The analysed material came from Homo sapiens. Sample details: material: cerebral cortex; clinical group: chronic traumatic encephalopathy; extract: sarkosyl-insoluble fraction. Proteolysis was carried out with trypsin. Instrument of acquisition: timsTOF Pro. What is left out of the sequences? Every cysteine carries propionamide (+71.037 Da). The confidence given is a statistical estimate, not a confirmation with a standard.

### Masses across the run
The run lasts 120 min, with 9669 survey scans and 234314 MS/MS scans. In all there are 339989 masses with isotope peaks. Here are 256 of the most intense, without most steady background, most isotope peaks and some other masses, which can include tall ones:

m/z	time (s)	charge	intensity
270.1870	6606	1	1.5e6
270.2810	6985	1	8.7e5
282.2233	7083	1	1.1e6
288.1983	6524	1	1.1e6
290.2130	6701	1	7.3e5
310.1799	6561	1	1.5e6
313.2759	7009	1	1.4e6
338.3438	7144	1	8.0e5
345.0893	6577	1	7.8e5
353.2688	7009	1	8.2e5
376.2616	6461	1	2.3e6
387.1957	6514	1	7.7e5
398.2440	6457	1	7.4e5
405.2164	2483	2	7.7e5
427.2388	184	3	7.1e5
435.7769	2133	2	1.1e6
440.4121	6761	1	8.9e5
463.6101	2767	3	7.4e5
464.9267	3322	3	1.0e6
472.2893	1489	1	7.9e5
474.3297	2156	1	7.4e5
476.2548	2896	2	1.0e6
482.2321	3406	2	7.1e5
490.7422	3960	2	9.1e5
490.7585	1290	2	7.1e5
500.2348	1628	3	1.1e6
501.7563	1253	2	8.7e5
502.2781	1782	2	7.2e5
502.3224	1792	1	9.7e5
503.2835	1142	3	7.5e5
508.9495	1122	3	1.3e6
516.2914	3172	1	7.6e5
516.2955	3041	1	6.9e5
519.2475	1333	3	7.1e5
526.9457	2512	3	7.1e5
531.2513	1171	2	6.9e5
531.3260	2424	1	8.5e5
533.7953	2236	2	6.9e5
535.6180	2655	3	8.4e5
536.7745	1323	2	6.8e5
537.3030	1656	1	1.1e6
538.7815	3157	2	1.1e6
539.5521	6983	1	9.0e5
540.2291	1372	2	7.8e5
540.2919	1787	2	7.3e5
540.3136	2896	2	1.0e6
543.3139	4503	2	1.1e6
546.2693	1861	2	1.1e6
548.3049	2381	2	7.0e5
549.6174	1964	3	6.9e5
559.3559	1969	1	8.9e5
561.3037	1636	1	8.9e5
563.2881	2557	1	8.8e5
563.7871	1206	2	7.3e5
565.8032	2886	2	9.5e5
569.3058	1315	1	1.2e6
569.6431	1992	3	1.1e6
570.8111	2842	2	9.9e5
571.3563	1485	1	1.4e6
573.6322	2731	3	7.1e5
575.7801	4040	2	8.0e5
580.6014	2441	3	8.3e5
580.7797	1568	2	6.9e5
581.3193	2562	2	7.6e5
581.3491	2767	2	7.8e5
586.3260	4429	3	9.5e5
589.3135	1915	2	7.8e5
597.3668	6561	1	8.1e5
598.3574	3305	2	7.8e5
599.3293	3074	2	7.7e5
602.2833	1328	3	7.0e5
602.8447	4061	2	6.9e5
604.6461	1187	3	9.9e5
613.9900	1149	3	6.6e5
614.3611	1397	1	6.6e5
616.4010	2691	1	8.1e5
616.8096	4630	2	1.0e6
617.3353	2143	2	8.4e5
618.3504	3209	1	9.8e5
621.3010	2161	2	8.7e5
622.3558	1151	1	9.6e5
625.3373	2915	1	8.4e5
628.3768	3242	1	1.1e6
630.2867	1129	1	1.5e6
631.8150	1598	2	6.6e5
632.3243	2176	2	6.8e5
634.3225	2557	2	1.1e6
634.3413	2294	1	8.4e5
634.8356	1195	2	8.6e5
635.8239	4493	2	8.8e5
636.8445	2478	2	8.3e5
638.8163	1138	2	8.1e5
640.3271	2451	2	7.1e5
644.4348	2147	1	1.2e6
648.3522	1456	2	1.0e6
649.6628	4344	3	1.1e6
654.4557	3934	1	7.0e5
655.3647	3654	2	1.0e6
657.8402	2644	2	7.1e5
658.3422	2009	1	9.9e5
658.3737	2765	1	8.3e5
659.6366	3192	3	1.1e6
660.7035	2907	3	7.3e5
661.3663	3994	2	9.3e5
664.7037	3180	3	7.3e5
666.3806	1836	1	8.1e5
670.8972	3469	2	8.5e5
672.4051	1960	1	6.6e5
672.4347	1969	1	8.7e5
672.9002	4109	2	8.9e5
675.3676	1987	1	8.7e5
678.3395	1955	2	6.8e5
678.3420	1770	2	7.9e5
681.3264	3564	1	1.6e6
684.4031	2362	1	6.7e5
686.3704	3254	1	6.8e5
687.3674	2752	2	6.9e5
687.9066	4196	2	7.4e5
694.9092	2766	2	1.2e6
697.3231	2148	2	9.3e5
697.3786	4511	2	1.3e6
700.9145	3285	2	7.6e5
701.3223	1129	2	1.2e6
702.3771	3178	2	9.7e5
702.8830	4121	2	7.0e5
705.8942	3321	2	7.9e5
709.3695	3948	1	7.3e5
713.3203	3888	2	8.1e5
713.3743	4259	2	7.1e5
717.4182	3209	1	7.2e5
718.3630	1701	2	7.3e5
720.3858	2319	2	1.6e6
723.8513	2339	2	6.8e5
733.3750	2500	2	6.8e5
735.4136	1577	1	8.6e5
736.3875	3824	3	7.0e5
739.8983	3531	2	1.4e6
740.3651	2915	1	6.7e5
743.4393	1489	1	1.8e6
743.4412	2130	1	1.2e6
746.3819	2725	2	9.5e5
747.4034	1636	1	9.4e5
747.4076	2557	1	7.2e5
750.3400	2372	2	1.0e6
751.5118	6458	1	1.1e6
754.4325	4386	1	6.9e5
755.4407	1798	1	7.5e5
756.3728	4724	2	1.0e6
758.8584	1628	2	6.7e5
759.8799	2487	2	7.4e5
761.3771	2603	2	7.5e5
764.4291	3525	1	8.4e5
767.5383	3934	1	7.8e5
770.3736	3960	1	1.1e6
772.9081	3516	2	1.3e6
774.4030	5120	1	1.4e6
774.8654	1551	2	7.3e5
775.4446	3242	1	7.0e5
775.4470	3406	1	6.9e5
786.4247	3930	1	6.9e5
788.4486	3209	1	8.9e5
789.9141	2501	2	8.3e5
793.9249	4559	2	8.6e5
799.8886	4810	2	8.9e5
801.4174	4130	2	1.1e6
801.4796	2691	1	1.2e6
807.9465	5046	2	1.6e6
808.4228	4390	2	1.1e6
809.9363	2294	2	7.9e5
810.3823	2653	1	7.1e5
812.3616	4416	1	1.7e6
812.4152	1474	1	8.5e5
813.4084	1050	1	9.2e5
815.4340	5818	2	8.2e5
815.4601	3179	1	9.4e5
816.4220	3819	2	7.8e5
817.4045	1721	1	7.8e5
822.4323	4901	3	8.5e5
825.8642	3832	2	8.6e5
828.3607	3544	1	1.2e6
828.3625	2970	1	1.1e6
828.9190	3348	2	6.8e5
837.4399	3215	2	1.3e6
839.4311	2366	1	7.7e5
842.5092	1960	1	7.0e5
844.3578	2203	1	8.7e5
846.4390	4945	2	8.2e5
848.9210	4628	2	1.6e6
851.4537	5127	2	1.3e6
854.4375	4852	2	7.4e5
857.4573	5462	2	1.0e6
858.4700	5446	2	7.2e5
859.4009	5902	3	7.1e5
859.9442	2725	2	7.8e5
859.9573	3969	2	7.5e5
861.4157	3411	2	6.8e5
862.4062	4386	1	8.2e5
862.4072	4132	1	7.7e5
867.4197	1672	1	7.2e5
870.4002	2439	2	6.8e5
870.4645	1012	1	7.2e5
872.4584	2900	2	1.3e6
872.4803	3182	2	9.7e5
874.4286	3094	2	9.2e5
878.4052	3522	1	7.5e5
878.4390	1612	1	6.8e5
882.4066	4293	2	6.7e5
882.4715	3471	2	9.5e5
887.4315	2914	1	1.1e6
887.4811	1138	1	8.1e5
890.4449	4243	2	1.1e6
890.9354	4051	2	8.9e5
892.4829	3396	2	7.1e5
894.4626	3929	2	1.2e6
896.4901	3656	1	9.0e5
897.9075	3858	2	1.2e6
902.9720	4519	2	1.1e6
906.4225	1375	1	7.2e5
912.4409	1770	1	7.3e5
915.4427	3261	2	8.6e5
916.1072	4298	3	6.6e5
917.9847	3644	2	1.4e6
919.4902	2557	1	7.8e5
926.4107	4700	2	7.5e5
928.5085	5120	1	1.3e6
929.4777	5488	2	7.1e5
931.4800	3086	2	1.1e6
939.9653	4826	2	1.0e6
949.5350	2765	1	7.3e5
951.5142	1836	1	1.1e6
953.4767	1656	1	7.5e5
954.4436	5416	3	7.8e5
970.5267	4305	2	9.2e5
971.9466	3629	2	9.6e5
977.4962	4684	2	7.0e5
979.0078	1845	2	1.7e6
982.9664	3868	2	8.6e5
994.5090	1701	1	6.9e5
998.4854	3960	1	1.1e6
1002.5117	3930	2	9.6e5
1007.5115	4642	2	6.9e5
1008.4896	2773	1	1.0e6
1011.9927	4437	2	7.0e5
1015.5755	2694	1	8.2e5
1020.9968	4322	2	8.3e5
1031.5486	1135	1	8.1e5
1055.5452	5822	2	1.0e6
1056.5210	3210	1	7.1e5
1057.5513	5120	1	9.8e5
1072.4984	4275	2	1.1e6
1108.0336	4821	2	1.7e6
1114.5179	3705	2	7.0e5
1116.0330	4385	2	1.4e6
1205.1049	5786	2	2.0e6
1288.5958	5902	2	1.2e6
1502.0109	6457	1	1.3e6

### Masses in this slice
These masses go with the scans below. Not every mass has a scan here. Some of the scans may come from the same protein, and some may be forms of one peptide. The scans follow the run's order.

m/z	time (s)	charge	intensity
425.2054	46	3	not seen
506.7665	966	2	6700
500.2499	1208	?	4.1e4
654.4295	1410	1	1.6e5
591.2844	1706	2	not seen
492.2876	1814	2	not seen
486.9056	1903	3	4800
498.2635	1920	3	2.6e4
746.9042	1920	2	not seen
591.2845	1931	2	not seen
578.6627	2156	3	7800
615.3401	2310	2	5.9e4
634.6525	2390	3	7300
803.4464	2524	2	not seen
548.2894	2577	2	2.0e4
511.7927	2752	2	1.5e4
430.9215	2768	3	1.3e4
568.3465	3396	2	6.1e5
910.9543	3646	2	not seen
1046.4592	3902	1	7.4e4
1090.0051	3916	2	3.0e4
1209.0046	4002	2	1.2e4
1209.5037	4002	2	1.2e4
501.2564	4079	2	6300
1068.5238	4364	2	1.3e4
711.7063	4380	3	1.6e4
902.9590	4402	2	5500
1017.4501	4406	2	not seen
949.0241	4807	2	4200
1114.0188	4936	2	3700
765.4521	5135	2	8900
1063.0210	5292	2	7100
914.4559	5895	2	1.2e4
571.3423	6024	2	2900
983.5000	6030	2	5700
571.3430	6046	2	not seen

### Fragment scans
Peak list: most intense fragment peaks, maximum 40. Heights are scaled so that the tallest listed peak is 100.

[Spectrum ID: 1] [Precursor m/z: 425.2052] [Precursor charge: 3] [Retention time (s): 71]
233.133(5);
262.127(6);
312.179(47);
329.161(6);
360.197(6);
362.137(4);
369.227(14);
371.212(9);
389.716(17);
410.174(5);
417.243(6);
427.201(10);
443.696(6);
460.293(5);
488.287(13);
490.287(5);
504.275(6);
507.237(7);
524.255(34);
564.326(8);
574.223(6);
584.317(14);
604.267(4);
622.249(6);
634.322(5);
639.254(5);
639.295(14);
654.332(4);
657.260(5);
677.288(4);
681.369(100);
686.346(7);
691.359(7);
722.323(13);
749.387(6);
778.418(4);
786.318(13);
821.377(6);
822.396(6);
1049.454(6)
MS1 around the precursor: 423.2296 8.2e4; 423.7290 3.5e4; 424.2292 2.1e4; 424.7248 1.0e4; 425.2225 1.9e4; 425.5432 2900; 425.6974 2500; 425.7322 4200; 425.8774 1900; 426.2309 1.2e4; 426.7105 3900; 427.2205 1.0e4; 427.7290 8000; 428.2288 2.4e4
Best candidate: KPYVM(+15.99)DPDHR (99%)
Source protein: AP-3 complex subunit beta-2 (AP3B2, Q13367)
Peak identities:
  312.179 y2
  362.137 int VM(+15.99)D
  371.212 b3-H2O
  410.174 y3-NH3
  427.201 y3
  460.293 a4
  488.287 b4
  507.237 y4-NH3
  524.255 y4
  622.249 y5-NH3
  639.295 y5
  686.346 b6-CH4SO
  722.323 y6-CH4SO
  786.318 y6

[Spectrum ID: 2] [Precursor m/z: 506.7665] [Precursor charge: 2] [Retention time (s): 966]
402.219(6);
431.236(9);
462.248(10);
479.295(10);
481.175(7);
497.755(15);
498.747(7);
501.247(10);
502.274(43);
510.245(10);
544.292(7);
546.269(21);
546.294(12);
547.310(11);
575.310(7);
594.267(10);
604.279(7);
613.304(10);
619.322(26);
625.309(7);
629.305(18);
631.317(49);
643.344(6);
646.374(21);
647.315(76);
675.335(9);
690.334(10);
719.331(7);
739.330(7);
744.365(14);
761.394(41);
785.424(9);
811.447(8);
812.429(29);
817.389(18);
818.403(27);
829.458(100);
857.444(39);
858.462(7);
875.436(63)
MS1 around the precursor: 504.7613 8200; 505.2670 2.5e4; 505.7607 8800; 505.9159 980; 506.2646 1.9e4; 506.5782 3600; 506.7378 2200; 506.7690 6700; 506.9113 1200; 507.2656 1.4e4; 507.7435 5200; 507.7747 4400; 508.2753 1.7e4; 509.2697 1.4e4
Best candidate: RPEYTPIH (90%)
Source protein: Calcipressin-1 (RCAN1, P53805)
Peak identities:
  497.755 precursor-H2O²⁺
  546.269 b4
  619.322 a5
  629.305 b5-H2O
  647.315 b5
  744.365 b6
  829.458 a7
  857.444 b7

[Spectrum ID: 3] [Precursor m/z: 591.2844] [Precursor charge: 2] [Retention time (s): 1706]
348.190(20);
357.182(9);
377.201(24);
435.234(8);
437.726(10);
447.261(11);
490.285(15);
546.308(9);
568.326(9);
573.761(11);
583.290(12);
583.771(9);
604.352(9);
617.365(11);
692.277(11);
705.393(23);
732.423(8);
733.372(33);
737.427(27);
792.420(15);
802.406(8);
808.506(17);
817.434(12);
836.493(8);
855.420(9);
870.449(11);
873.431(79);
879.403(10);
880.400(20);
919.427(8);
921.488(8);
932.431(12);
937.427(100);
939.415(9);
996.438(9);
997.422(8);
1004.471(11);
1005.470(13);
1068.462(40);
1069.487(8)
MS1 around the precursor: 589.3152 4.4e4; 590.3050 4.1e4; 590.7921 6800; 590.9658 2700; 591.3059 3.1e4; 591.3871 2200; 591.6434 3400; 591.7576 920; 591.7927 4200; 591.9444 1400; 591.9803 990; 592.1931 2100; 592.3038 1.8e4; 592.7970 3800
Best candidate: LMGM(+15.99)NEITEK (99%)
Source protein: AP-3 complex subunit beta-2 (AP3B2, Q13367)
Peak identities:
  377.201 y3
  490.285 y4
  692.277 b6
  733.372 y6
  873.431 y8-CH4SO
  880.400 y7
  919.427 y8-H2O
  937.427 y8
  1004.471 y9-CH4SO
  1005.470 y9-CH4SO isotope
  1068.462 y9

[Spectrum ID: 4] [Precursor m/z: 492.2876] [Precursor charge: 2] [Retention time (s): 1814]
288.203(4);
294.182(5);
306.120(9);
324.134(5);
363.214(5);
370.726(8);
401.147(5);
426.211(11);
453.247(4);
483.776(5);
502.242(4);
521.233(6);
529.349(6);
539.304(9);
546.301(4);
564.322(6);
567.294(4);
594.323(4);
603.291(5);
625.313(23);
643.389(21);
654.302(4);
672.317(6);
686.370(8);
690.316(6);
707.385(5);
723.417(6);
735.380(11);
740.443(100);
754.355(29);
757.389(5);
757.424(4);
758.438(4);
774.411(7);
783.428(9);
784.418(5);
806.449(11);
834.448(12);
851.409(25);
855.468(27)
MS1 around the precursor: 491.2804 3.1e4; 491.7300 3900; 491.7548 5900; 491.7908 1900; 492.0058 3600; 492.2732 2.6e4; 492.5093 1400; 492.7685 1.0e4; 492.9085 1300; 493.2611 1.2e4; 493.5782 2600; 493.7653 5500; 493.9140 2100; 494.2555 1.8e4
Best candidate: KDPNQLIR (99%)
Source protein: AP-3 complex subunit beta-2 (AP3B2, Q13367) (or a close relative)
Peak identities:
  288.203 y2
  370.726 y6²⁺
  453.247 int PNQL
  483.776 precursor-NH3²⁺
  529.349 y4
  643.389 y5
  723.417 y6-NH3
  740.443 y6
  855.468 y7

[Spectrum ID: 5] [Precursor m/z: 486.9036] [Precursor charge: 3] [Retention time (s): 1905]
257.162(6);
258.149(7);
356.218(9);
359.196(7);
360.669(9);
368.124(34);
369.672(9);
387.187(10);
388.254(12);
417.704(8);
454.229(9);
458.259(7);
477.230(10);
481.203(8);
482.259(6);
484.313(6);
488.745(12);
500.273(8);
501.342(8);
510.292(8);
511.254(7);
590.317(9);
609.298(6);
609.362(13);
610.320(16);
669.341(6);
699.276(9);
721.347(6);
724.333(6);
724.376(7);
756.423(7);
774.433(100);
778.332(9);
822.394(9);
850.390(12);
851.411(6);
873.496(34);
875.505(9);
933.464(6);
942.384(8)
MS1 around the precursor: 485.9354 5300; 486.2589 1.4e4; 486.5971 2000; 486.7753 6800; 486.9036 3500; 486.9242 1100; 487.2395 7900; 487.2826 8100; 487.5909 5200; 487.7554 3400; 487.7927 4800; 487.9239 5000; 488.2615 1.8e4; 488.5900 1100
Best candidate: HDDLKEMLDTNK (99%)
Source protein: AP-3 complex subunit beta-2 (AP3B2, Q13367)
Peak identities:
  360.669 b6-H2O²⁺
  368.124 b3
  369.672 b6²⁺
  477.230 y4
  481.203 b4
  590.317 y5
  609.298 b5
  721.347 y6
  850.390 y7
Another precursor seems to contribute: VVGSELIQK, charge 2, m/z 486.79; its peaks: y3 388.254, y4 501.342, y7 774.433, y8 873.496

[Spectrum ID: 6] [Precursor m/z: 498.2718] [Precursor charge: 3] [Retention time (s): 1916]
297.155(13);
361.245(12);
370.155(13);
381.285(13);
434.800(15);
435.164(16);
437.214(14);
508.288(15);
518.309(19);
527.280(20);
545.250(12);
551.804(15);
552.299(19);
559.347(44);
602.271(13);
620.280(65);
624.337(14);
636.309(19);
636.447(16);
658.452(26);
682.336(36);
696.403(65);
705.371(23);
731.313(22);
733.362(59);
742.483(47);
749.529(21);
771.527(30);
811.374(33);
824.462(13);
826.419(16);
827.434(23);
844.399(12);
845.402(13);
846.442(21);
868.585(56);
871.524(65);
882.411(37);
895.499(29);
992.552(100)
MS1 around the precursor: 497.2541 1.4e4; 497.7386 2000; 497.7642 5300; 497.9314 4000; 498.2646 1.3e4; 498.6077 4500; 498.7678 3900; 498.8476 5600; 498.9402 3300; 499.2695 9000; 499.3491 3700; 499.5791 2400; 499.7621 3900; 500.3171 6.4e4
Best candidate: LQMQPAQHGEIIK (90%)
Source protein: AP-3 complex subunit beta-2 (AP3B2, Q13367) (or a close relative)
Peak identities:
  297.155 int QPA
  437.214 int HGEI
  551.804 y10-H2O²⁺
  552.299 y10-NH3²⁺
  559.347 y5
  620.280 int PAQHGE
  696.403 y6
  824.462 y7
  895.499 y8
  992.552 y9

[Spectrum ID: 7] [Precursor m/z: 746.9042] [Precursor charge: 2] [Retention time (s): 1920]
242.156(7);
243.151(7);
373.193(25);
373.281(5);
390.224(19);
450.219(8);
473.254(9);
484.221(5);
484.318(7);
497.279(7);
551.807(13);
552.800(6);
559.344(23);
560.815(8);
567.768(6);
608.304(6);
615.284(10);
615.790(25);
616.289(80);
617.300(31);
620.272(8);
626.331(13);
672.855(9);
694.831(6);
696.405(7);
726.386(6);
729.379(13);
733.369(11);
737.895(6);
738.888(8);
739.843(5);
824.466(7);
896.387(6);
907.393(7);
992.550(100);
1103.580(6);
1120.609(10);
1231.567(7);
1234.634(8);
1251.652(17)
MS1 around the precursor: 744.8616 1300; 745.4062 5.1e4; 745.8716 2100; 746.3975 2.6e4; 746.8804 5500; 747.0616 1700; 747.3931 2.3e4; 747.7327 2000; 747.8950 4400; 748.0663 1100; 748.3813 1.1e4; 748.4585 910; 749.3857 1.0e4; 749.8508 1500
Same neutral mass as scan 6, at another charge and at about the same time. Shared peaks include scan 6's y5, y6, y7 and y9.
Best candidate: LQMQPAQHGEIIK (99%)
Source protein: AP-3 complex subunit beta-2 (AP3B2, Q13367) (or a close relative)
Peak identities:
  373.193 b3
  373.281 y3
  484.221 b4-NH3
  484.318 y4-H2O
  551.807 y10-H2O²⁺
  559.344 y5
  560.815 y10²⁺
  608.304 b11-H2O²⁺
  617.300 b11²⁺
  626.331 y11²⁺
  696.405 y6
  737.895 precursor-H2O²⁺
  824.466 y7
  992.550 y9
  1103.580 y10-NH3
  1120.609 y10
  1234.634 y11-NH3
  1251.652 y11

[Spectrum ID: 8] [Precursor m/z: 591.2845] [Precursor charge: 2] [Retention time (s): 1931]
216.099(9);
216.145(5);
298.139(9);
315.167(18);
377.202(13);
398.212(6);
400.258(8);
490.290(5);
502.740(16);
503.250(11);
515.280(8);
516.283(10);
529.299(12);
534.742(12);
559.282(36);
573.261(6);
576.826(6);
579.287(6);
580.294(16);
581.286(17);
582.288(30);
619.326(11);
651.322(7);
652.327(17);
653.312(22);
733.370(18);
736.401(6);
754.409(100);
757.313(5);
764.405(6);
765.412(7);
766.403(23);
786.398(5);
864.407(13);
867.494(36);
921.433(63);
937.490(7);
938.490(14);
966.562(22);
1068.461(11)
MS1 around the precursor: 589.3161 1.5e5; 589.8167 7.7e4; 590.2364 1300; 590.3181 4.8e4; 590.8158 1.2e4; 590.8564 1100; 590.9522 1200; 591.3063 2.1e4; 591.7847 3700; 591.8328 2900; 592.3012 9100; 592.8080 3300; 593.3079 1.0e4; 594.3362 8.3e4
The same precursor as scan 3, but 4 min later. A modification may sit on another residue here, which would move the fragments between the two sites. The peaks in common include scan 3's y3, y4, y6 and y9.
Best candidate: LM(+15.99)GMNEITEK (99%)
Source protein: AP-3 complex subunit beta-2 (AP3B2, Q13367)
Peak identities:
  377.202 y3
  490.290 y4
  502.740 y9-CH4SO²⁺
  534.742 y9²⁺
  559.282 precursor-CH4SO²⁺
  619.326 y5
  733.370 y6
  864.407 y7
  921.433 y8
  1068.461 y9

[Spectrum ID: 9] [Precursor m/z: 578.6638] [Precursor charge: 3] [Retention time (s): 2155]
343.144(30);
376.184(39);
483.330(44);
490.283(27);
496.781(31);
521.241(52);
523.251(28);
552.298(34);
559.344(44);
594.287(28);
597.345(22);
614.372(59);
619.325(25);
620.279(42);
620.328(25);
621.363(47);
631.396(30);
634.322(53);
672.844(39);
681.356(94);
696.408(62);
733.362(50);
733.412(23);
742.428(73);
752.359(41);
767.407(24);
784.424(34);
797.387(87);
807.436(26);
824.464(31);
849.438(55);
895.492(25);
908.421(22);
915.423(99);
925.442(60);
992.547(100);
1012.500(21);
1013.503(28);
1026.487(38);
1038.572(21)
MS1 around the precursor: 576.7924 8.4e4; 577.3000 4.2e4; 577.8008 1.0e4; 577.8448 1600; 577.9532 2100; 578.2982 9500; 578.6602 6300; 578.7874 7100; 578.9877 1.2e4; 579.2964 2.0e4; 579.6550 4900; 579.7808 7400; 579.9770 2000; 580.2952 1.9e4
Compared with scan 7, this peptide measures about 241.18 Da heavier. The peaks in common include scan 7's y5, y6, y7 and y9. Shifted by that mass: that scan's b3 to 614.372 (b5 here).
Best candidate: KLLQMQPAQHGEIIK (99%)
Source protein: AP-3 complex subunit beta-2 (AP3B2, Q13367) (or a close relative)
Peak identities:
  483.330 b4
  496.781 y9²⁺
  552.298 y10-NH3²⁺
  559.344 y5
  597.345 b5-NH3
  614.372 b5
  620.279 int PAQHGE
  672.844 b12-NH3²⁺
  681.356 b12²⁺
  696.408 y6
  742.428 b6
  807.436 y7-NH3
  824.464 y7
  895.492 y8
  992.547 y9
  1038.572 b9

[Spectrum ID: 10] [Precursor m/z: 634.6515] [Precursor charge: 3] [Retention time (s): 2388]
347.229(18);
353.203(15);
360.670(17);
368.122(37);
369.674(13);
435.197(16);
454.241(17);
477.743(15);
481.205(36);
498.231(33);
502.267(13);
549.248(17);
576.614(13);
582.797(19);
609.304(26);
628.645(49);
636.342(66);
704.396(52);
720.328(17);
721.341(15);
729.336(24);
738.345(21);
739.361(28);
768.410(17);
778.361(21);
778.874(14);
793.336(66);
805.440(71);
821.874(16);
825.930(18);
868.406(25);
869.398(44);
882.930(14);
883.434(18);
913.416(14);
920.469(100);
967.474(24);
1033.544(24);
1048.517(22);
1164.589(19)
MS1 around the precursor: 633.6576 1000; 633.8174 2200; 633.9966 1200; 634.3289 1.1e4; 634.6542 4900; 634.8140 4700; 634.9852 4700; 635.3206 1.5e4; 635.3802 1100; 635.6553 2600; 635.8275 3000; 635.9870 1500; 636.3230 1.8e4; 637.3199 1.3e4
Relative to scan 5, this peptide measures about 443.24 Da heavier. Recurring here: scan 5's b3, b4, b5 and b6²⁺. Shifted by that mass: that scan's y4 to 920.469 (y8 here), y5 to 1033.544 (y9 here), y6 to 1164.589 (y10 here).
Best candidate: HDDLKEMLDTNKDSLK (99%)
Source protein: AP-3 complex subunit beta-2 (AP3B2, Q13367)
Peak identities:
  347.229 y3
  360.670 b6-H2O²⁺
  368.122 b3
  369.674 b6²⁺
  435.197 b7²⁺
  481.205 b4
  502.267 int LKEM
  549.248 b9²⁺
  582.797 y10²⁺
  609.304 b5
  628.645 precursor-H2O³⁺
  704.396 y6
  720.328 b6-H2O
  738.345 b6
  778.361 b13²⁺
  805.440 y7
  821.874 b14²⁺
  869.398 b7
  882.930 y15²⁺
  883.434 y15²⁺ isotope
  920.469 y8
  1033.544 y9
  1164.589 y10

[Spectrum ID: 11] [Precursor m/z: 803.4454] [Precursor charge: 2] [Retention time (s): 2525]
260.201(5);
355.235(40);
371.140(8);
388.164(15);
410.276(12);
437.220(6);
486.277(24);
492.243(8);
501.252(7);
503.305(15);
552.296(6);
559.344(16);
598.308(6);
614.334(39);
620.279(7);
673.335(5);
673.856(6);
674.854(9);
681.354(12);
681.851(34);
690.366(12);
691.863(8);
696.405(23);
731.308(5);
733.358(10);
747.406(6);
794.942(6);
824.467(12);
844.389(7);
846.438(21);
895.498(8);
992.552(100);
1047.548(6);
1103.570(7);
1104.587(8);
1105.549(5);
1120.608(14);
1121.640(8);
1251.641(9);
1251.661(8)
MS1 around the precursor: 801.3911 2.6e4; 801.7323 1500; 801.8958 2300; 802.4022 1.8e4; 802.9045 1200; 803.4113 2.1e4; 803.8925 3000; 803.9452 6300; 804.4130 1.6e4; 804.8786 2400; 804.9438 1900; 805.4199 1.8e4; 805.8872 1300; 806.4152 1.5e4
Against scan 7, this peptide measures about 113.08 Da heavier. The peaks in common include that scan's y5, y6, y7, y9, y10 and y11. Shifted by that mass, divided by the ion's charge: scan 7's b3 to 486.277 (b4 here), b11²⁺ to 673.856 (b12²⁺ here).
Best candidate: LLQMQPAQHGEIIK (99%)
Source protein: AP-3 complex subunit beta-2 (AP3B2, Q13367) (or a close relative)
Peak identities:
  260.201 y2
  355.235 b3
  388.164 int QMQ
  486.277 b4
  501.252 int LQMQ
  552.296 y10-NH3²⁺
  559.344 y5
  614.334 b5
  620.279 int PAQHGE
  673.856 b12²⁺
  681.354 y12-H2O²⁺
  681.851 y12-NH3²⁺
  690.366 y12²⁺
  696.405 y6
  794.942 precursor-NH3²⁺
  824.467 y7
  895.498 y8
  992.552 y9
  1047.548 b9
  1103.570 y10-NH3
  1120.608 y10
  1251.661 y11

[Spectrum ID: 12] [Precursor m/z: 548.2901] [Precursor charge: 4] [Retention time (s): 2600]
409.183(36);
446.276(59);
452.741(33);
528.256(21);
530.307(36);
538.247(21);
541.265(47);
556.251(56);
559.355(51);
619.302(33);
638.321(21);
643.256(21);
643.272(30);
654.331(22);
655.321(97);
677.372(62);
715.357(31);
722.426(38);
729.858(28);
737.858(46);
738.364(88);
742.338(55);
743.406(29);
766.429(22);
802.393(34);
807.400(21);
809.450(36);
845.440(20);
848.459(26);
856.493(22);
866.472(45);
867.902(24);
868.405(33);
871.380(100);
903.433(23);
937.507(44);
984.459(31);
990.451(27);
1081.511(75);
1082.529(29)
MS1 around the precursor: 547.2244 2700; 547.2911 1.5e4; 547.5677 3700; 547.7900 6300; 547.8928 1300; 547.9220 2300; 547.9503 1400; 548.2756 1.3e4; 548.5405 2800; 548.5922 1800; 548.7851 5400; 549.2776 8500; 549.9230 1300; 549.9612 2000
Best candidate: TKPSSHFVPKPIEVCMYR (90%)
Source protein: Fibroblast growth factor 12 (FGF12, P61328)
Peak identities:
  409.183 int PSSH
  541.265 y8²⁺
  556.251 int PSSHF
  638.321 b6
  643.272 y4
  654.331 y16³⁺
  655.321 int PSSHFV
  742.338 y5
  845.440 y13²⁺
  871.380 y6
  984.459 y7
  1081.511 y8
Another precursor seems to contribute: ASAGSYISALR, charge 2, m/z 548.30; its peaks: y4 446.276, y5 559.355, y7 809.450, y8 866.472, y9 937.507

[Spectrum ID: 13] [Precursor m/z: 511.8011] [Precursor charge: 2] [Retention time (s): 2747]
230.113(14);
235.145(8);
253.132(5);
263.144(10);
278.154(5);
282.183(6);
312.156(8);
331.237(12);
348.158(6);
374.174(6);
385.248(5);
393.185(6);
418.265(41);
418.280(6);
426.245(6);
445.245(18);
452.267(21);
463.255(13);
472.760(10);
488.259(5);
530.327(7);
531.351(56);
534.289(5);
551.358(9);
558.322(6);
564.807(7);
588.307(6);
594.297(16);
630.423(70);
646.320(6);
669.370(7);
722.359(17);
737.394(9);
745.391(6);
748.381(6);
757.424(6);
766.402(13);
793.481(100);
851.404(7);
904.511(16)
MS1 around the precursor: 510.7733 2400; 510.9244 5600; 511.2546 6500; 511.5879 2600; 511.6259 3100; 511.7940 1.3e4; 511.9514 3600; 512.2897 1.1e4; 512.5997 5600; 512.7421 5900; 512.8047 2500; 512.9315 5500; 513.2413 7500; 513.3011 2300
Best candidate: TQYVLSLAK (99%)
Source protein: AP-3 complex subunit beta-2 (AP3B2, Q13367)
Peak identities:
  230.113 b2
  331.237 y3
  418.265 y4
  452.267 y8-H2O²⁺
  463.255 int YVLS
  531.351 y5
  588.307 b5-NH3
  630.423 y6
  793.481 y7
  904.511 y8-NH3

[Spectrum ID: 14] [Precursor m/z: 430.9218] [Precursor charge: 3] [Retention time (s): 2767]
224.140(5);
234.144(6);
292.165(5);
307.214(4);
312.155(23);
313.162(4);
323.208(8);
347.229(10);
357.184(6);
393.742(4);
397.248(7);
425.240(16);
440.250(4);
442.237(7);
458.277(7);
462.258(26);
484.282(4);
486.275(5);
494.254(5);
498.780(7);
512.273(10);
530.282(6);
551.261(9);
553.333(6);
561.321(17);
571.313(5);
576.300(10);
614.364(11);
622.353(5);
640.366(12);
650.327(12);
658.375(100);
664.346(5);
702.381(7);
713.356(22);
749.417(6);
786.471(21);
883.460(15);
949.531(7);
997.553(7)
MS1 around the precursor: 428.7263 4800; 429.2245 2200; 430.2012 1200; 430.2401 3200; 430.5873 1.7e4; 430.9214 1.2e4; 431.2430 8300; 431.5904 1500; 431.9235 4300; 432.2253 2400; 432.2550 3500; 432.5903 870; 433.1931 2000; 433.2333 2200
Best candidate: no confident match

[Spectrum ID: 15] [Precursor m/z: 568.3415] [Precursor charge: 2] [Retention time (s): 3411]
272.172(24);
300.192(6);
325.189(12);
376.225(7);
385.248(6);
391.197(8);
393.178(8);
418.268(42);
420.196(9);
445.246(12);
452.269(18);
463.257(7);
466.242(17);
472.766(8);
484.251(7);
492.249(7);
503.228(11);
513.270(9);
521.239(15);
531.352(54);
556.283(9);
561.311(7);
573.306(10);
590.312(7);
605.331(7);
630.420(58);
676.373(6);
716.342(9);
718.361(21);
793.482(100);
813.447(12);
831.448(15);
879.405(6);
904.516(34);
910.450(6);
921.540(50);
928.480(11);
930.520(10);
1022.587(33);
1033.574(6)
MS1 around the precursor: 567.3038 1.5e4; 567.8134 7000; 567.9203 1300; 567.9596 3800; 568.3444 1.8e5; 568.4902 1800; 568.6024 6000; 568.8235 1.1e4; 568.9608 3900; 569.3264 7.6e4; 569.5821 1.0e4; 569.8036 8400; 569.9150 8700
Compared with scan 13, the neutral mass is about 113.08 Da heavier. Recurring here: scan 13's y4, y5, y6 and y7.
Best candidate: LTQYVLSLAK (99%)
Source protein: AP-3 complex subunit beta-2 (AP3B2, Q13367)
Peak identities:
  300.192 int VLS
  325.189 b3-H2O
  376.225 int YVL
  385.248 int LSLA
  391.197 int QYV
  393.178 int TQY
  418.268 y4
  452.269 y8-H2O²⁺
  463.257 int YVLS
  492.249 int TQYV
  531.352 y5
  605.331 b5
  630.420 y6
  793.482 y7
  904.516 y8-NH3
  921.540 y8
  1022.587 y9

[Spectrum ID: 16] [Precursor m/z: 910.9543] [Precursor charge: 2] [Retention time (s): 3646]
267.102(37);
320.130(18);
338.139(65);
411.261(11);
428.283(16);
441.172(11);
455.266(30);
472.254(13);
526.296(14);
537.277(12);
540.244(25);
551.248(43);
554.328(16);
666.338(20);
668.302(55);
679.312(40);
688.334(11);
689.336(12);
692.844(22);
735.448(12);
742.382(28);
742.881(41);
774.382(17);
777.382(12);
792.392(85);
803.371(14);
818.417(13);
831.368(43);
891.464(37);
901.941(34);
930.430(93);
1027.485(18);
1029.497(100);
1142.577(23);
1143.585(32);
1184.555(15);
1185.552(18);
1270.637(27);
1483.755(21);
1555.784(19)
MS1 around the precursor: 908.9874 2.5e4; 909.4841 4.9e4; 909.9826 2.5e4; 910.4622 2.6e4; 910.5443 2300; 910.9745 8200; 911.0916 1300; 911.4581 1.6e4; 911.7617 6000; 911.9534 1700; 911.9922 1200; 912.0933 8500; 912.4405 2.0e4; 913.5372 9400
Best candidate: SHSEVQYVVLQNVATM(+15.99) (99%)
Source protein: AP-3 complex subunit beta-2 (AP3B2, Q13367)
Peak identities:
  267.102 y2
  320.130 y3-H2O
  338.139 y3
  441.172 b4
  540.244 b5
  551.248 y5
  668.302 b6
  679.312 y6
  692.844 b12²⁺
  742.382 b13²⁺
  742.881 b13²⁺ isotope
  774.382 y7-H2O
  792.392 y7
  803.371 a7
  831.368 b7
  891.464 y8
  901.941 precursor-H2O²⁺
  930.430 b8
  1029.497 b9
  1142.577 b10
  1143.585 b10 isotope
  1270.637 b11
  1483.755 b13

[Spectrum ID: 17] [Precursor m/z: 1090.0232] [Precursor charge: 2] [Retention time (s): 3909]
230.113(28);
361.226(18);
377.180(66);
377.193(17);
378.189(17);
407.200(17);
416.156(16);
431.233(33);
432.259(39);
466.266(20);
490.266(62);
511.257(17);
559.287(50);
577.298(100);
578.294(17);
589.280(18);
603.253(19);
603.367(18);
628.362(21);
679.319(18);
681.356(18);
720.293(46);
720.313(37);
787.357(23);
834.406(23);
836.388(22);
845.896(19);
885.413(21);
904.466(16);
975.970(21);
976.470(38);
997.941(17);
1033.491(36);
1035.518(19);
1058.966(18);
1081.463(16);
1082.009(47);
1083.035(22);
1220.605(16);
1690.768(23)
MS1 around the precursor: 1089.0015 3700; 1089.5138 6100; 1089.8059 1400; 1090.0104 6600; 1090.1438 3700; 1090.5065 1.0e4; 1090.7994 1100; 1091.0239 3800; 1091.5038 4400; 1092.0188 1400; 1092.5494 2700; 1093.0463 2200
Best candidate: no peptide assigned

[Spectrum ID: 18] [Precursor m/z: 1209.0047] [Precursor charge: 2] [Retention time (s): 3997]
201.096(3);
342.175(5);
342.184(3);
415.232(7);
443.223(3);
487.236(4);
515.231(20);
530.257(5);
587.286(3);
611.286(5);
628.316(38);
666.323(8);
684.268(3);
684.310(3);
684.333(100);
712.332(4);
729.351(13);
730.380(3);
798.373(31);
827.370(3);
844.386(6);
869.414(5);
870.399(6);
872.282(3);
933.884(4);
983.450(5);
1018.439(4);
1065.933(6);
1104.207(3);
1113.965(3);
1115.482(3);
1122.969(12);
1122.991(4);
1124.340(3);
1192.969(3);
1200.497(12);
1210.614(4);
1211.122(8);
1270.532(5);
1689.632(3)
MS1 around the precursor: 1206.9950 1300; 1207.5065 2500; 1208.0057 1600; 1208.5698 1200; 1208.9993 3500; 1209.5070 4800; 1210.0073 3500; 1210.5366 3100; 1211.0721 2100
Best candidate: (+42.01)-MLNNLTDCEDGDGGANPGDGNPK (99%)
Source protein: Isoform 2 of Solute carrier family 12 member 5 (SLC12A5, Q9H2X9-2)
Peak identities:
  342.175 int LNN
  415.232 y4
  443.223 int NNLT
  487.236 a4
  515.231 b4
  530.257 y5
  587.286 y6
  611.286 b5-NH3
  628.316 b5
  666.323 y7-H2O
  684.333 y7
  712.332 b6-NH3
  729.351 b6
  798.373 y8
  827.370 b7-NH3
  844.386 b7
  869.414 y9
  983.450 y11
  1018.439 b8
  1065.933 y21²⁺
  1113.965 y22-NH3²⁺
  1200.497 precursor-NH3²⁺
  1270.532 y14

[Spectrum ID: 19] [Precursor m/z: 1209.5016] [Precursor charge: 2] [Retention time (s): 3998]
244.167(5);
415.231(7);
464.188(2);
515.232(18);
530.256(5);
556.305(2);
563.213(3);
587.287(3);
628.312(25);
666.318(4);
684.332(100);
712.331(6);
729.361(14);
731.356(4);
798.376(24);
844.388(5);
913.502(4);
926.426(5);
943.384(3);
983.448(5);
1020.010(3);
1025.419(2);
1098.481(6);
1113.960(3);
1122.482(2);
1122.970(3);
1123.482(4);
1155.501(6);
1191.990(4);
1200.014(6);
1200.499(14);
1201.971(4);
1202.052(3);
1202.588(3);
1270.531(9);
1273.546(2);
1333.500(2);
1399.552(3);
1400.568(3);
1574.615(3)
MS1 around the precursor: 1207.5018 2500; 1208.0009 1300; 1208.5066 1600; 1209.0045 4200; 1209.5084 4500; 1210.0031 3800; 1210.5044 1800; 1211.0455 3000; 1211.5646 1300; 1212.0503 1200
Compared with scan 18, the neutral mass is about 0.99 Da heavier. Recurring here: that scan's y4, y5, y6, y7, y8, y11 and y14.
Best candidate: (+43.01)-MLNNLTDCEDGDGGANPGDGNPK (85%) or other (15%)
Source protein: Isoform 2 of Solute carrier family 12 member 5 (SLC12A5, Q9H2X9-2)
Peak identities:
  244.167 y2
  415.231 y4
  530.256 y5
  587.287 y6
  666.318 y7-H2O
  684.332 y7
  798.376 y8
  926.426 y10
  943.384 y19-NH3²⁺
  983.448 y11
  1098.481 y12
  1113.960 y22-NH3²⁺
  1122.482 y22²⁺
  1155.501 y13
  1200.499 precursor-H2O²⁺
  1270.531 y14
  1399.552 y15

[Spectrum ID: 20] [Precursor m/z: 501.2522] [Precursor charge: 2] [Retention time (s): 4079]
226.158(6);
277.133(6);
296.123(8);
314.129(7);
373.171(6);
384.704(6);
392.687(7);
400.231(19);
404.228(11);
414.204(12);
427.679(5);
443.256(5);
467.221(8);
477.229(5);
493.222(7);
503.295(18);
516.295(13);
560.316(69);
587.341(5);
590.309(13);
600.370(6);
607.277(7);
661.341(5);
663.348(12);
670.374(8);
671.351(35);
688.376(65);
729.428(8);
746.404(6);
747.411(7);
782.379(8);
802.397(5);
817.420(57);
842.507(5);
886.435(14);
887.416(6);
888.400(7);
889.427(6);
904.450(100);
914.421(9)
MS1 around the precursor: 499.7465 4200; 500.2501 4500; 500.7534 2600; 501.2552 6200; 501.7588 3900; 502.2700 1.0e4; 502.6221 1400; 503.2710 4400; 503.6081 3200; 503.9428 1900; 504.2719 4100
Best candidate: PSEQGGALSR (99%)
Source protein: AP-3 complex subunit beta-2 (AP3B2, Q13367)
Peak identities:
  296.123 b3-H2O
  503.295 y5
  560.316 y6
  671.351 y7-NH3
  688.376 y7
  817.420 y8
  886.435 y9-H2O
  887.416 y9-NH3
  904.450 y9

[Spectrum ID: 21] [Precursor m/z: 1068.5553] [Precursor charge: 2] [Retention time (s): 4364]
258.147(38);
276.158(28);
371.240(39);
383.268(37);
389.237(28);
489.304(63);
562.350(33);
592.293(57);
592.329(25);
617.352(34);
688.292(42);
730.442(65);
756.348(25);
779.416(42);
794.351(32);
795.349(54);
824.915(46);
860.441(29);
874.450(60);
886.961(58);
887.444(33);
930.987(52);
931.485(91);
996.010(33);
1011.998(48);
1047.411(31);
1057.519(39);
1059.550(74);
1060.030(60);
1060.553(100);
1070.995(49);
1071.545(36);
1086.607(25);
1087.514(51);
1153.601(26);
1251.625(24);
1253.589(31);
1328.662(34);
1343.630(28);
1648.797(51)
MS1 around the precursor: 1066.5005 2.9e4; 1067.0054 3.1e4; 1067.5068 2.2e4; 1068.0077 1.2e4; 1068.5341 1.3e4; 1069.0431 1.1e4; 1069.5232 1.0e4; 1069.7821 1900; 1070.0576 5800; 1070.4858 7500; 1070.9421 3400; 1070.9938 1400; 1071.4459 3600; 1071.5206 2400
Best candidate: LYSLDSDQKDQLIEVIEK (99%)
Source protein: AP-3 complex subunit beta-2 (AP3B2, Q13367)
Peak identities:
  258.147 y2-H2O
  276.158 y2
  389.237 y3
  592.293 b5
  617.352 y5
  730.442 y6
  794.351 b7
  824.915 b14²⁺
  874.450 b15²⁺
  886.961 y15²⁺
  930.987 b16²⁺
  931.485 b16²⁺ isotope
  1011.998 y17²⁺
  1059.550 precursor-H2O²⁺
  1060.030 precursor-NH3²⁺
  1086.607 y9
  1648.797 b14

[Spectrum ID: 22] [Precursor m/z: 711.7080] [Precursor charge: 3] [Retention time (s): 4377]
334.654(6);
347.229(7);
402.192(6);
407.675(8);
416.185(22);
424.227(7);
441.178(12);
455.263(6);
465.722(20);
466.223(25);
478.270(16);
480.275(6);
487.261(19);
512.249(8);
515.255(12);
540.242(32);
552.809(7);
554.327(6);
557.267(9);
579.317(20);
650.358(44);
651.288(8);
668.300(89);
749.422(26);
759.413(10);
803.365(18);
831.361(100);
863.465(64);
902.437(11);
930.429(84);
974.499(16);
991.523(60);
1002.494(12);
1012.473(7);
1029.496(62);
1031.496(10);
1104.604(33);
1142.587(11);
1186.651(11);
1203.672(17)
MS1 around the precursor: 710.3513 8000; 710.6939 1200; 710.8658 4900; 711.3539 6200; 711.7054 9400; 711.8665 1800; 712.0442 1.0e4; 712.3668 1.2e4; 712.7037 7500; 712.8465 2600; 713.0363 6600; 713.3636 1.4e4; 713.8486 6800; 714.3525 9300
Relative to scan 16, the neutral mass is about 312.21 Da heavier. The peaks in common include that scan's b4, b5, b6, b7, b8, b9 and b10. Moved by the same mass: that scan's y2 to 579.317 (y5 here), y3 to 650.358 (y6 here), y5 to 863.465 (y8 here), y6 to 991.523 (y9 here), y7 to 1104.604 (y10 here).
Best candidate: SHSEVQYVVLQNVATMSIK (99%)
Source protein: AP-3 complex subunit beta-2 (AP3B2, Q13367)
Peak identities:
  334.654 b6²⁺
  347.229 y3
  407.675 b7-NH3²⁺
  416.185 b7²⁺
  441.178 b4
  455.263 int VLQN
  465.722 b8²⁺
  478.270 y4
  487.261 y9-H2O²⁺
  512.249 a5
  515.255 b9²⁺
  540.242 b5
  552.809 y10²⁺
  579.317 y5
  650.358 y6
  668.300 b6
  749.422 y7
  803.365 a7
  831.361 b7
  863.465 y8
  902.437 a8
  930.429 b8
  974.499 y9-NH3
  991.523 y9
  1012.473 b9-NH3
  1029.496 b9
  1104.604 y10
  1142.587 b10
  1186.651 y11-NH3
  1203.672 y11

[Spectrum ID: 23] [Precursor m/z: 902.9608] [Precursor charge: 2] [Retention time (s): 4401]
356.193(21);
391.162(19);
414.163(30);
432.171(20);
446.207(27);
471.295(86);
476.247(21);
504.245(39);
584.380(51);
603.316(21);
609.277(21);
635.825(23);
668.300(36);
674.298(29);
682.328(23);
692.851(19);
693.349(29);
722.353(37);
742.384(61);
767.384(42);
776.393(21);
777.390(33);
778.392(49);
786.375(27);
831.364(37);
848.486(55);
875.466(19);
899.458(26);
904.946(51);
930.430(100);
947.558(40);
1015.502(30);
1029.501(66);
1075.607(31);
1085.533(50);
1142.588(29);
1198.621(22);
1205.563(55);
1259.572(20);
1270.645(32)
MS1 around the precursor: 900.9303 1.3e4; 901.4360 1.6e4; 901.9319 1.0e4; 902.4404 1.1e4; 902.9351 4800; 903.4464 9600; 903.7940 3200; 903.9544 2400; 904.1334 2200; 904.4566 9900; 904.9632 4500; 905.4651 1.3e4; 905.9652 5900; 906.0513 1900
Compared with scan 16, this peptide measures about 15.99 Da lighter. Shared peaks include scan 16's b6, b7, b8, b9, b10, b11, b12²⁺ and b13²⁺. Shifted by that mass: scan 16's y7 to 776.393, y8 to 875.466.
Best candidate: SHSEVQYVVLQNVATM (99%)
Source protein: AP-3 complex subunit beta-2 (AP3B2, Q13367)
Peak identities:
  356.193 int LQN
  635.825 b11²⁺
  668.300 b6
  692.851 b12²⁺
  693.349 b12²⁺ isotope
  742.384 b13²⁺
  776.393 y7
  831.364 b7
  875.466 y8
  930.430 b8
  1029.501 b9
  1142.588 b10
  1270.645 b11

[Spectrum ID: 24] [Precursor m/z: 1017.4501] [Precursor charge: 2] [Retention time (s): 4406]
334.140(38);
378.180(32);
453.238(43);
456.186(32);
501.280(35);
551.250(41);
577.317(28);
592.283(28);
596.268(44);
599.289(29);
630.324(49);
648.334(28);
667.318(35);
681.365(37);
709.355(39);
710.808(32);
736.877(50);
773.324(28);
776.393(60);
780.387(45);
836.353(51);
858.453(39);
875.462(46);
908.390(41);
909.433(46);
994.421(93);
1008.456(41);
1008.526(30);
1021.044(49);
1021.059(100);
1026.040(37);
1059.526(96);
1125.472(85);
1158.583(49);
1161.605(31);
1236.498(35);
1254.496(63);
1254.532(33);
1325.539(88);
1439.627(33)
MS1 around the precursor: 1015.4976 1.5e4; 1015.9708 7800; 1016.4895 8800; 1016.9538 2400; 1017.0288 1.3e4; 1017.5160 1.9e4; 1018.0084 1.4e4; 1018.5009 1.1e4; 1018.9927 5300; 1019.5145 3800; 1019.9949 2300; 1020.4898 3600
Best candidate: GFEVYLAEMSADNQTCGK (90%)
Source protein: YLP motif-containing protein 1 (YLPM1, P49750)
Peak identities:
  334.140 b3
  378.180 y3
  596.268 b5
  709.355 b6
  710.808 y13-H2O²⁺
  780.387 b7
  836.353 y7
  909.433 b8
  994.421 y9
  1125.472 y10
  1236.498 y11-H2O
  1254.496 y11
  1325.539 y12

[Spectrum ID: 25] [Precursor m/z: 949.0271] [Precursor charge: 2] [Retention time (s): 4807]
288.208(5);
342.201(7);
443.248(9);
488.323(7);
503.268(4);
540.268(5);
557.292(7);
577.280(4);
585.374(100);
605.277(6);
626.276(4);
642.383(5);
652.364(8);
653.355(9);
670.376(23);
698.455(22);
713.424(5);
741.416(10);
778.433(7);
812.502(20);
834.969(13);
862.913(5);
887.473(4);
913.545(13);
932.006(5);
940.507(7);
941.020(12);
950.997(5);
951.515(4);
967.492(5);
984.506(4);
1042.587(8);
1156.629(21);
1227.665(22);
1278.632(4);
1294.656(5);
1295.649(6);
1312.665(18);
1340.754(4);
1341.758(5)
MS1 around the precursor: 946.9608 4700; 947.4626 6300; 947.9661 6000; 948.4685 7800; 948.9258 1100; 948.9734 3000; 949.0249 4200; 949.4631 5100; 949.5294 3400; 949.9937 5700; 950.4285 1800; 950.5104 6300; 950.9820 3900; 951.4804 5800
Best candidate: EVLTNLANETNIPTVLR (99%)
Source protein: AP-3 complex subunit beta-2 (AP3B2, Q13367)
Peak identities:
  288.208 y2
  342.201 b3
  443.248 b4
  488.323 y4
  540.268 b5-NH3
  557.292 b5
  585.374 y5
  642.383 a6
  652.364 b6-H2O
  653.355 b6-NH3
  670.376 b6
  698.455 y6
  741.416 b7
  778.433 y14²⁺
  812.502 y7
  834.969 y15²⁺
  913.545 y8
  940.507 precursor-NH3²⁺
  984.506 b9
  1042.587 y9
  1156.629 y10
  1227.665 y11
  1294.656 b12-H2O
  1295.649 b12-NH3
  1312.665 b12
  1340.754 y12
  1341.758 y12 isotope

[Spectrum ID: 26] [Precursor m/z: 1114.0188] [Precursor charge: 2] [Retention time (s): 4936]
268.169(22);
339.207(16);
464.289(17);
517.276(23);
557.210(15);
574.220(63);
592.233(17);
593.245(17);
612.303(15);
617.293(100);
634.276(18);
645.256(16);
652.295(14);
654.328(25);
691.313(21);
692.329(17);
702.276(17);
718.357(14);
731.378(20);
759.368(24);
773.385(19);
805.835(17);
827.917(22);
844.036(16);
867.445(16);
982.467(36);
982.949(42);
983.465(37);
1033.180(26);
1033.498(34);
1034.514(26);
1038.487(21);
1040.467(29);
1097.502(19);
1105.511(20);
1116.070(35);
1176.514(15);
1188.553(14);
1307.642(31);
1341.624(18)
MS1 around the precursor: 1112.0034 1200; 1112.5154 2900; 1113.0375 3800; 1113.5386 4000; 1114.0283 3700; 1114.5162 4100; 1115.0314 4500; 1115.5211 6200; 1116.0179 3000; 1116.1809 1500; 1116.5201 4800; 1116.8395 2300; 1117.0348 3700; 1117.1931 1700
Best candidate: (+42.01)-MEDGVAGPQLGAAAEAAEAAEAR (90%)
Source protein: Calcipressin-1 (RCAN1, P53805)
Peak identities:
  517.276 y5
  574.220 b5
  645.256 b6
  702.276 b7
  1040.467 b10
  1097.502 b11
  1105.511 precursor-NH3²⁺

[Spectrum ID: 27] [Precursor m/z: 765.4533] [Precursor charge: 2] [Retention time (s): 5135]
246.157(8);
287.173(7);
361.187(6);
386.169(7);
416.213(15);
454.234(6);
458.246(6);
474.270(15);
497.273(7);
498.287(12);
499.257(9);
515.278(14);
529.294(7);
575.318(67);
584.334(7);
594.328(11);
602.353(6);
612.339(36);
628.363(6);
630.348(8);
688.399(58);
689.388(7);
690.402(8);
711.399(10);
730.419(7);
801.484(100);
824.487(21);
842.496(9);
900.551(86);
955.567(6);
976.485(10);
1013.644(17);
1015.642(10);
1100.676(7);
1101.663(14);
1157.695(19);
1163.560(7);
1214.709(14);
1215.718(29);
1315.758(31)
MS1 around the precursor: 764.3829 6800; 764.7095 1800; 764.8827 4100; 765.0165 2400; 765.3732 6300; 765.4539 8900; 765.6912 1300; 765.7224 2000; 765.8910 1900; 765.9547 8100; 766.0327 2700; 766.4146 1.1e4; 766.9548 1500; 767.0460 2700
Best candidate: TLTGGSLVLLTLDAR (99%)
Source protein: AP-3 complex subunit beta-2 (AP3B2, Q13367)
Peak identities:
  246.157 y2
  361.187 y3
  474.270 y4
  499.257 b6-H2O
  575.318 y5
  602.353 a7
  612.339 b7-H2O
  630.348 b7
  688.399 y6
  711.399 b8-H2O
  801.484 y7
  824.487 b9-H2O
  842.496 b9
  900.551 y8
  955.567 b10
  1013.644 y9
  1100.676 y10
  1157.695 y11
  1214.709 y12
  1315.758 y13

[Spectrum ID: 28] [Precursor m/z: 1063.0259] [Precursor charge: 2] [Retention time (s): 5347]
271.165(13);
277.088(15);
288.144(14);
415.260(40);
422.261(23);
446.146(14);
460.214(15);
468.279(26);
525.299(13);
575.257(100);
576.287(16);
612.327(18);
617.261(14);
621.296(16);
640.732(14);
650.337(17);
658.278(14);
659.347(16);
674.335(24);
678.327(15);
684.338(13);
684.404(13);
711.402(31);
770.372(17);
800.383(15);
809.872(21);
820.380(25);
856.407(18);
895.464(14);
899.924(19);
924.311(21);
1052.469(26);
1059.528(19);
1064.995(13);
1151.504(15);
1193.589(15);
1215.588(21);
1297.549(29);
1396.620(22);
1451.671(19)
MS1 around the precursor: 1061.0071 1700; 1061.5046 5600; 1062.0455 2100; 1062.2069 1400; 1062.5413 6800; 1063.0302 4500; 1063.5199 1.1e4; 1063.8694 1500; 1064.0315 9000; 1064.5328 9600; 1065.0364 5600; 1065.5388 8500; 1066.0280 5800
Best candidate: TTLVAGSVVM(+15.99)AFEEVCPER (90%)
Source protein: AP-3 complex subunit beta-2 (AP3B2, Q13367)
Peak identities:
  415.260 b4
  468.279 b5-H2O
  525.299 b6-H2O
  575.257 y4
  612.327 b7-H2O
  674.335 y5
  711.402 b8-H2O
  820.380 y14²⁺
  1297.549 y10
  1396.620 y11

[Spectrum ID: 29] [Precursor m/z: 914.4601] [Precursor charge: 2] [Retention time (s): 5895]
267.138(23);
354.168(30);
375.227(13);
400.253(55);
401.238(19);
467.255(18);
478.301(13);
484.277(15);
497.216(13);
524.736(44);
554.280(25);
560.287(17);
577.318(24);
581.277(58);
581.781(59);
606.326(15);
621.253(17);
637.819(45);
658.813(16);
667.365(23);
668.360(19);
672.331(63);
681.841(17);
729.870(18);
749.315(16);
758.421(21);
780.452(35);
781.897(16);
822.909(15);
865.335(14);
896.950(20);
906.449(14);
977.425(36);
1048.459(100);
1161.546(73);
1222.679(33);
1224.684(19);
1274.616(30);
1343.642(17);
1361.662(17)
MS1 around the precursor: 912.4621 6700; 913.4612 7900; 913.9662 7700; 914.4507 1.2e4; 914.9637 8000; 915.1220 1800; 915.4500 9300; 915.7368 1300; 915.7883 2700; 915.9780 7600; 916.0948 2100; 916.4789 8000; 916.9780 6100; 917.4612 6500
Best candidate: YAEEQQDLALLSISTF (99%)
Source protein: AP-3 complex subunit beta-2 (AP3B2, Q13367) (or a close relative)
Peak identities:
  267.138 y2
  354.168 y3
  401.238 int LSIS
  467.255 y4
  554.280 y5
  621.253 b5
  667.365 y6
  749.315 b6
  780.452 y7
  977.425 b8
  1048.459 b9
  1161.546 b10
  1274.616 b11
  1343.642 b12-H2O
  1361.662 b12

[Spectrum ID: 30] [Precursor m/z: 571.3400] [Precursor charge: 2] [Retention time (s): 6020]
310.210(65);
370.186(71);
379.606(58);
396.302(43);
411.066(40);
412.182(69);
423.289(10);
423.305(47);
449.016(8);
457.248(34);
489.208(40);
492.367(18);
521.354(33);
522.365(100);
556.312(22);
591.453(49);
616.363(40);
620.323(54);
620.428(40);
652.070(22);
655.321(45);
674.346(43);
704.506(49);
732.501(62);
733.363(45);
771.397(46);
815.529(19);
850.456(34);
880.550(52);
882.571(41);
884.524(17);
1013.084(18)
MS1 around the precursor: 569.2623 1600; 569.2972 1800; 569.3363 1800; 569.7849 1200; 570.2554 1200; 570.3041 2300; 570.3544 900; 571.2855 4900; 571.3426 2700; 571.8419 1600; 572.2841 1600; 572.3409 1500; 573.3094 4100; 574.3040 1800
Best candidate: VPIIVPIMM(+15.99)L (30%) or VPIIVPIM(+15.99)ML (25%) or other (45%)
Same sequence; the site is what is uncertain.
Source protein: AP-3 complex subunit beta-2 (AP3B2, Q13367) (or a close relative), if the peptide is right
Peak identities under the best match:
  310.210 b3
  423.289 b4
  522.365 b5
  556.312 y5-CH4SO
  620.323 y5
  704.506 a7
  732.501 b7

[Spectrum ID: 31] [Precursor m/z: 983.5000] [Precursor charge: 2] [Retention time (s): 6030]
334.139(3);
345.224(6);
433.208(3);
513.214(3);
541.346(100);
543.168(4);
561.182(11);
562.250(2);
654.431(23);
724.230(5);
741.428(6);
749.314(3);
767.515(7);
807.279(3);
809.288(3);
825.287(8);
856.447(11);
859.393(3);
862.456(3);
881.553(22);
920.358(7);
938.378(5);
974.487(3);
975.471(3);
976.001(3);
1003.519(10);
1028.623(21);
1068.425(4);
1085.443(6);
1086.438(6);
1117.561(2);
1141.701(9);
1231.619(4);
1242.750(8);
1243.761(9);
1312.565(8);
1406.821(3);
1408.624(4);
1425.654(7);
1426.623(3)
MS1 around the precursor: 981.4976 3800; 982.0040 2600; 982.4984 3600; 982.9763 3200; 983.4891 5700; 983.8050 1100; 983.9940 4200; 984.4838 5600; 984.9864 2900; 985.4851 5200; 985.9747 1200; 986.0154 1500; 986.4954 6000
Best candidate: DENSDYTLFNLIPVGLR (99%)
Source protein: Fibroblast growth factor 12 (FGF12, P61328)
Peak identities:
  345.224 y3
  541.346 y5
  543.168 b5-H2O
  561.182 b5
  654.431 y6
  724.230 b6
  767.515 y7
  807.279 b7-H2O
  825.287 b7
  881.553 y8
  920.358 b8-H2O
  938.378 b8
  974.487 precursor-H2O²⁺
  1028.623 y9
  1068.425 b9-NH3
  1085.443 b9
  1086.438 b9 isotope
  1141.701 y10
  1242.750 y11
  1243.761 y11 isotope
  1312.565 b11
  1408.624 b12-NH3
  1425.654 b12

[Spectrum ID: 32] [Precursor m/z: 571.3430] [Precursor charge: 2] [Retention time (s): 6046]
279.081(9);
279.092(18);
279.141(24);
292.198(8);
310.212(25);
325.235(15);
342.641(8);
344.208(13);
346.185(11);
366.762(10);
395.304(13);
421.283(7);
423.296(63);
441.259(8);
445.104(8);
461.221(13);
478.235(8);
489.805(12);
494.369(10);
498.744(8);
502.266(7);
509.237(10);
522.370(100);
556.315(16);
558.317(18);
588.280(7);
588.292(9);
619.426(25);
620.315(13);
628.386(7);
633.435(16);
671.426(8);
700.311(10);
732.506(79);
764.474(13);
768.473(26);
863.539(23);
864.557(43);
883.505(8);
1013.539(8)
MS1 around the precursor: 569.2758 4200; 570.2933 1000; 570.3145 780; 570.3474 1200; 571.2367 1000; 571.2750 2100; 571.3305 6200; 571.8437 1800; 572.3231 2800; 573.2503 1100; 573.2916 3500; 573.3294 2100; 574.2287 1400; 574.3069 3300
Best candidate: VPIIVPIMM(+15.99)L (95%)
Source protein: AP-3 complex subunit beta-2 (AP3B2, Q13367) (or a close relative)
Peak identities:
  279.141 y2
  292.198 b3-H2O
  310.212 b3
  395.304 a4
  423.296 b4
  494.369 a5
  522.370 b5
  556.315 y5-CH4SO
  619.426 b6
  620.315 y5
  633.435 int PIIVPI
  732.506 b7
  768.473 y7-CH4SO
  863.539 b8

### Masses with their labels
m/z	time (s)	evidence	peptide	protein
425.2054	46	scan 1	KPYVM(+15.99)DPDHR	AP3B2
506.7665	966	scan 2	RPEYTPIH	RCAN1
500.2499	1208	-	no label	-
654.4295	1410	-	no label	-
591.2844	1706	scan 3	LMGM(+15.99)NEITEK	AP3B2
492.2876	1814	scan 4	KDPNQLIR	AP3B2 (or a close relative)
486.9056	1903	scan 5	HDDLKEMLDTNK	AP3B2
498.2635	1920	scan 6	LQMQPAQHGEIIK	AP3B2 (or a close relative)
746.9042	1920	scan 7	LQMQPAQHGEIIK	AP3B2 (or a close relative)
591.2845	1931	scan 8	LM(+15.99)GMNEITEK	AP3B2
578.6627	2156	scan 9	KLLQMQPAQHGEIIK	AP3B2 (or a close relative)
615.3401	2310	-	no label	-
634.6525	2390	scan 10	HDDLKEMLDTNKDSLK	AP3B2
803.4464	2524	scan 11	LLQMQPAQHGEIIK	AP3B2 (or a close relative)
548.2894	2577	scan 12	TKPSSHFVPKPIEVCMYR	FGF12
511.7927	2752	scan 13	TQYVLSLAK	AP3B2
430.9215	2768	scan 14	no label	-
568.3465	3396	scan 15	LTQYVLSLAK	AP3B2
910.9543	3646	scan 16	SHSEVQYVVLQNVATM(+15.99)	AP3B2
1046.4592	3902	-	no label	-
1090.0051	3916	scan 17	no label	-
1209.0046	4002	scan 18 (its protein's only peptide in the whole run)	(+42.01)-MLNNLTDCEDGDGGANPGDGNPK	SLC12A5 (rests on one peptide)
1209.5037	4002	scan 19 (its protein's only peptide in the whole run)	(+43.01)-MLNNLTDCEDGDGGANPGDGNPK	SLC12A5 (rests on one peptide)
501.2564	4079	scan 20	PSEQGGALSR	AP3B2
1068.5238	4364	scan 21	LYSLDSDQKDQLIEVIEK	AP3B2
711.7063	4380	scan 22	SHSEVQYVVLQNVATMSIK	AP3B2
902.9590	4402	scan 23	SHSEVQYVVLQNVATM	AP3B2
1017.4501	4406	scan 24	GFEVYLAEMSADNQTCGK	YLPM1
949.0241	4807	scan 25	EVLTNLANETNIPTVLR	AP3B2
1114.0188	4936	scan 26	(+42.01)-MEDGVAGPQLGAAAEAAEAAEAR	RCAN1
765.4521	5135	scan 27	TLTGGSLVLLTLDAR	AP3B2
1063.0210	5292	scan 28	TTLVAGSVVM(+15.99)AFEEVCPER	AP3B2
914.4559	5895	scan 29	YAEEQQDLALLSISTF	AP3B2 (or a close relative)
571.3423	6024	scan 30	VPIIVPIMM(+15.99)L (only a guess)	AP3B2 (or a close relative), if the peptide is right
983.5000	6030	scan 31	DENSDYTLFNLIPVGLR	FGF12
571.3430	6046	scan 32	VPIIVPIMM(+15.99)L	AP3B2 (or a close relative)

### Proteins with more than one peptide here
- Scans 1, 3, 4, 5, 6, 7, 8, 9, 10, 11, 13, 15, 16, 20, 21, 22, 23, 25, 27, 28, 29 and 32: 19 peptides of AP-3 complex subunit beta-2 (AP3B2, Q13367). These scans cover residues 39-54, 100-115, 120-127, 139-148, 172-189, 195-213, 294-303, 350-368, 396-412, 472-486, 559-568, 588-597, 989-998 and 1038-1052 of its 1082 residues. 6 of the peptides could also come from a close relative. Scan 30 may belong here too.
- Scans 2 and 26: 2 peptides of Calcipressin-1 (RCAN1, P53805). These scans cover residues 1-23 and 243-250 of its 252 residues.
- Scans 12 and 31: 2 peptides of Fibroblast growth factor 12 (FGF12, P61328). These scans cover residues 98-114 and 192-209 of its 243 residues.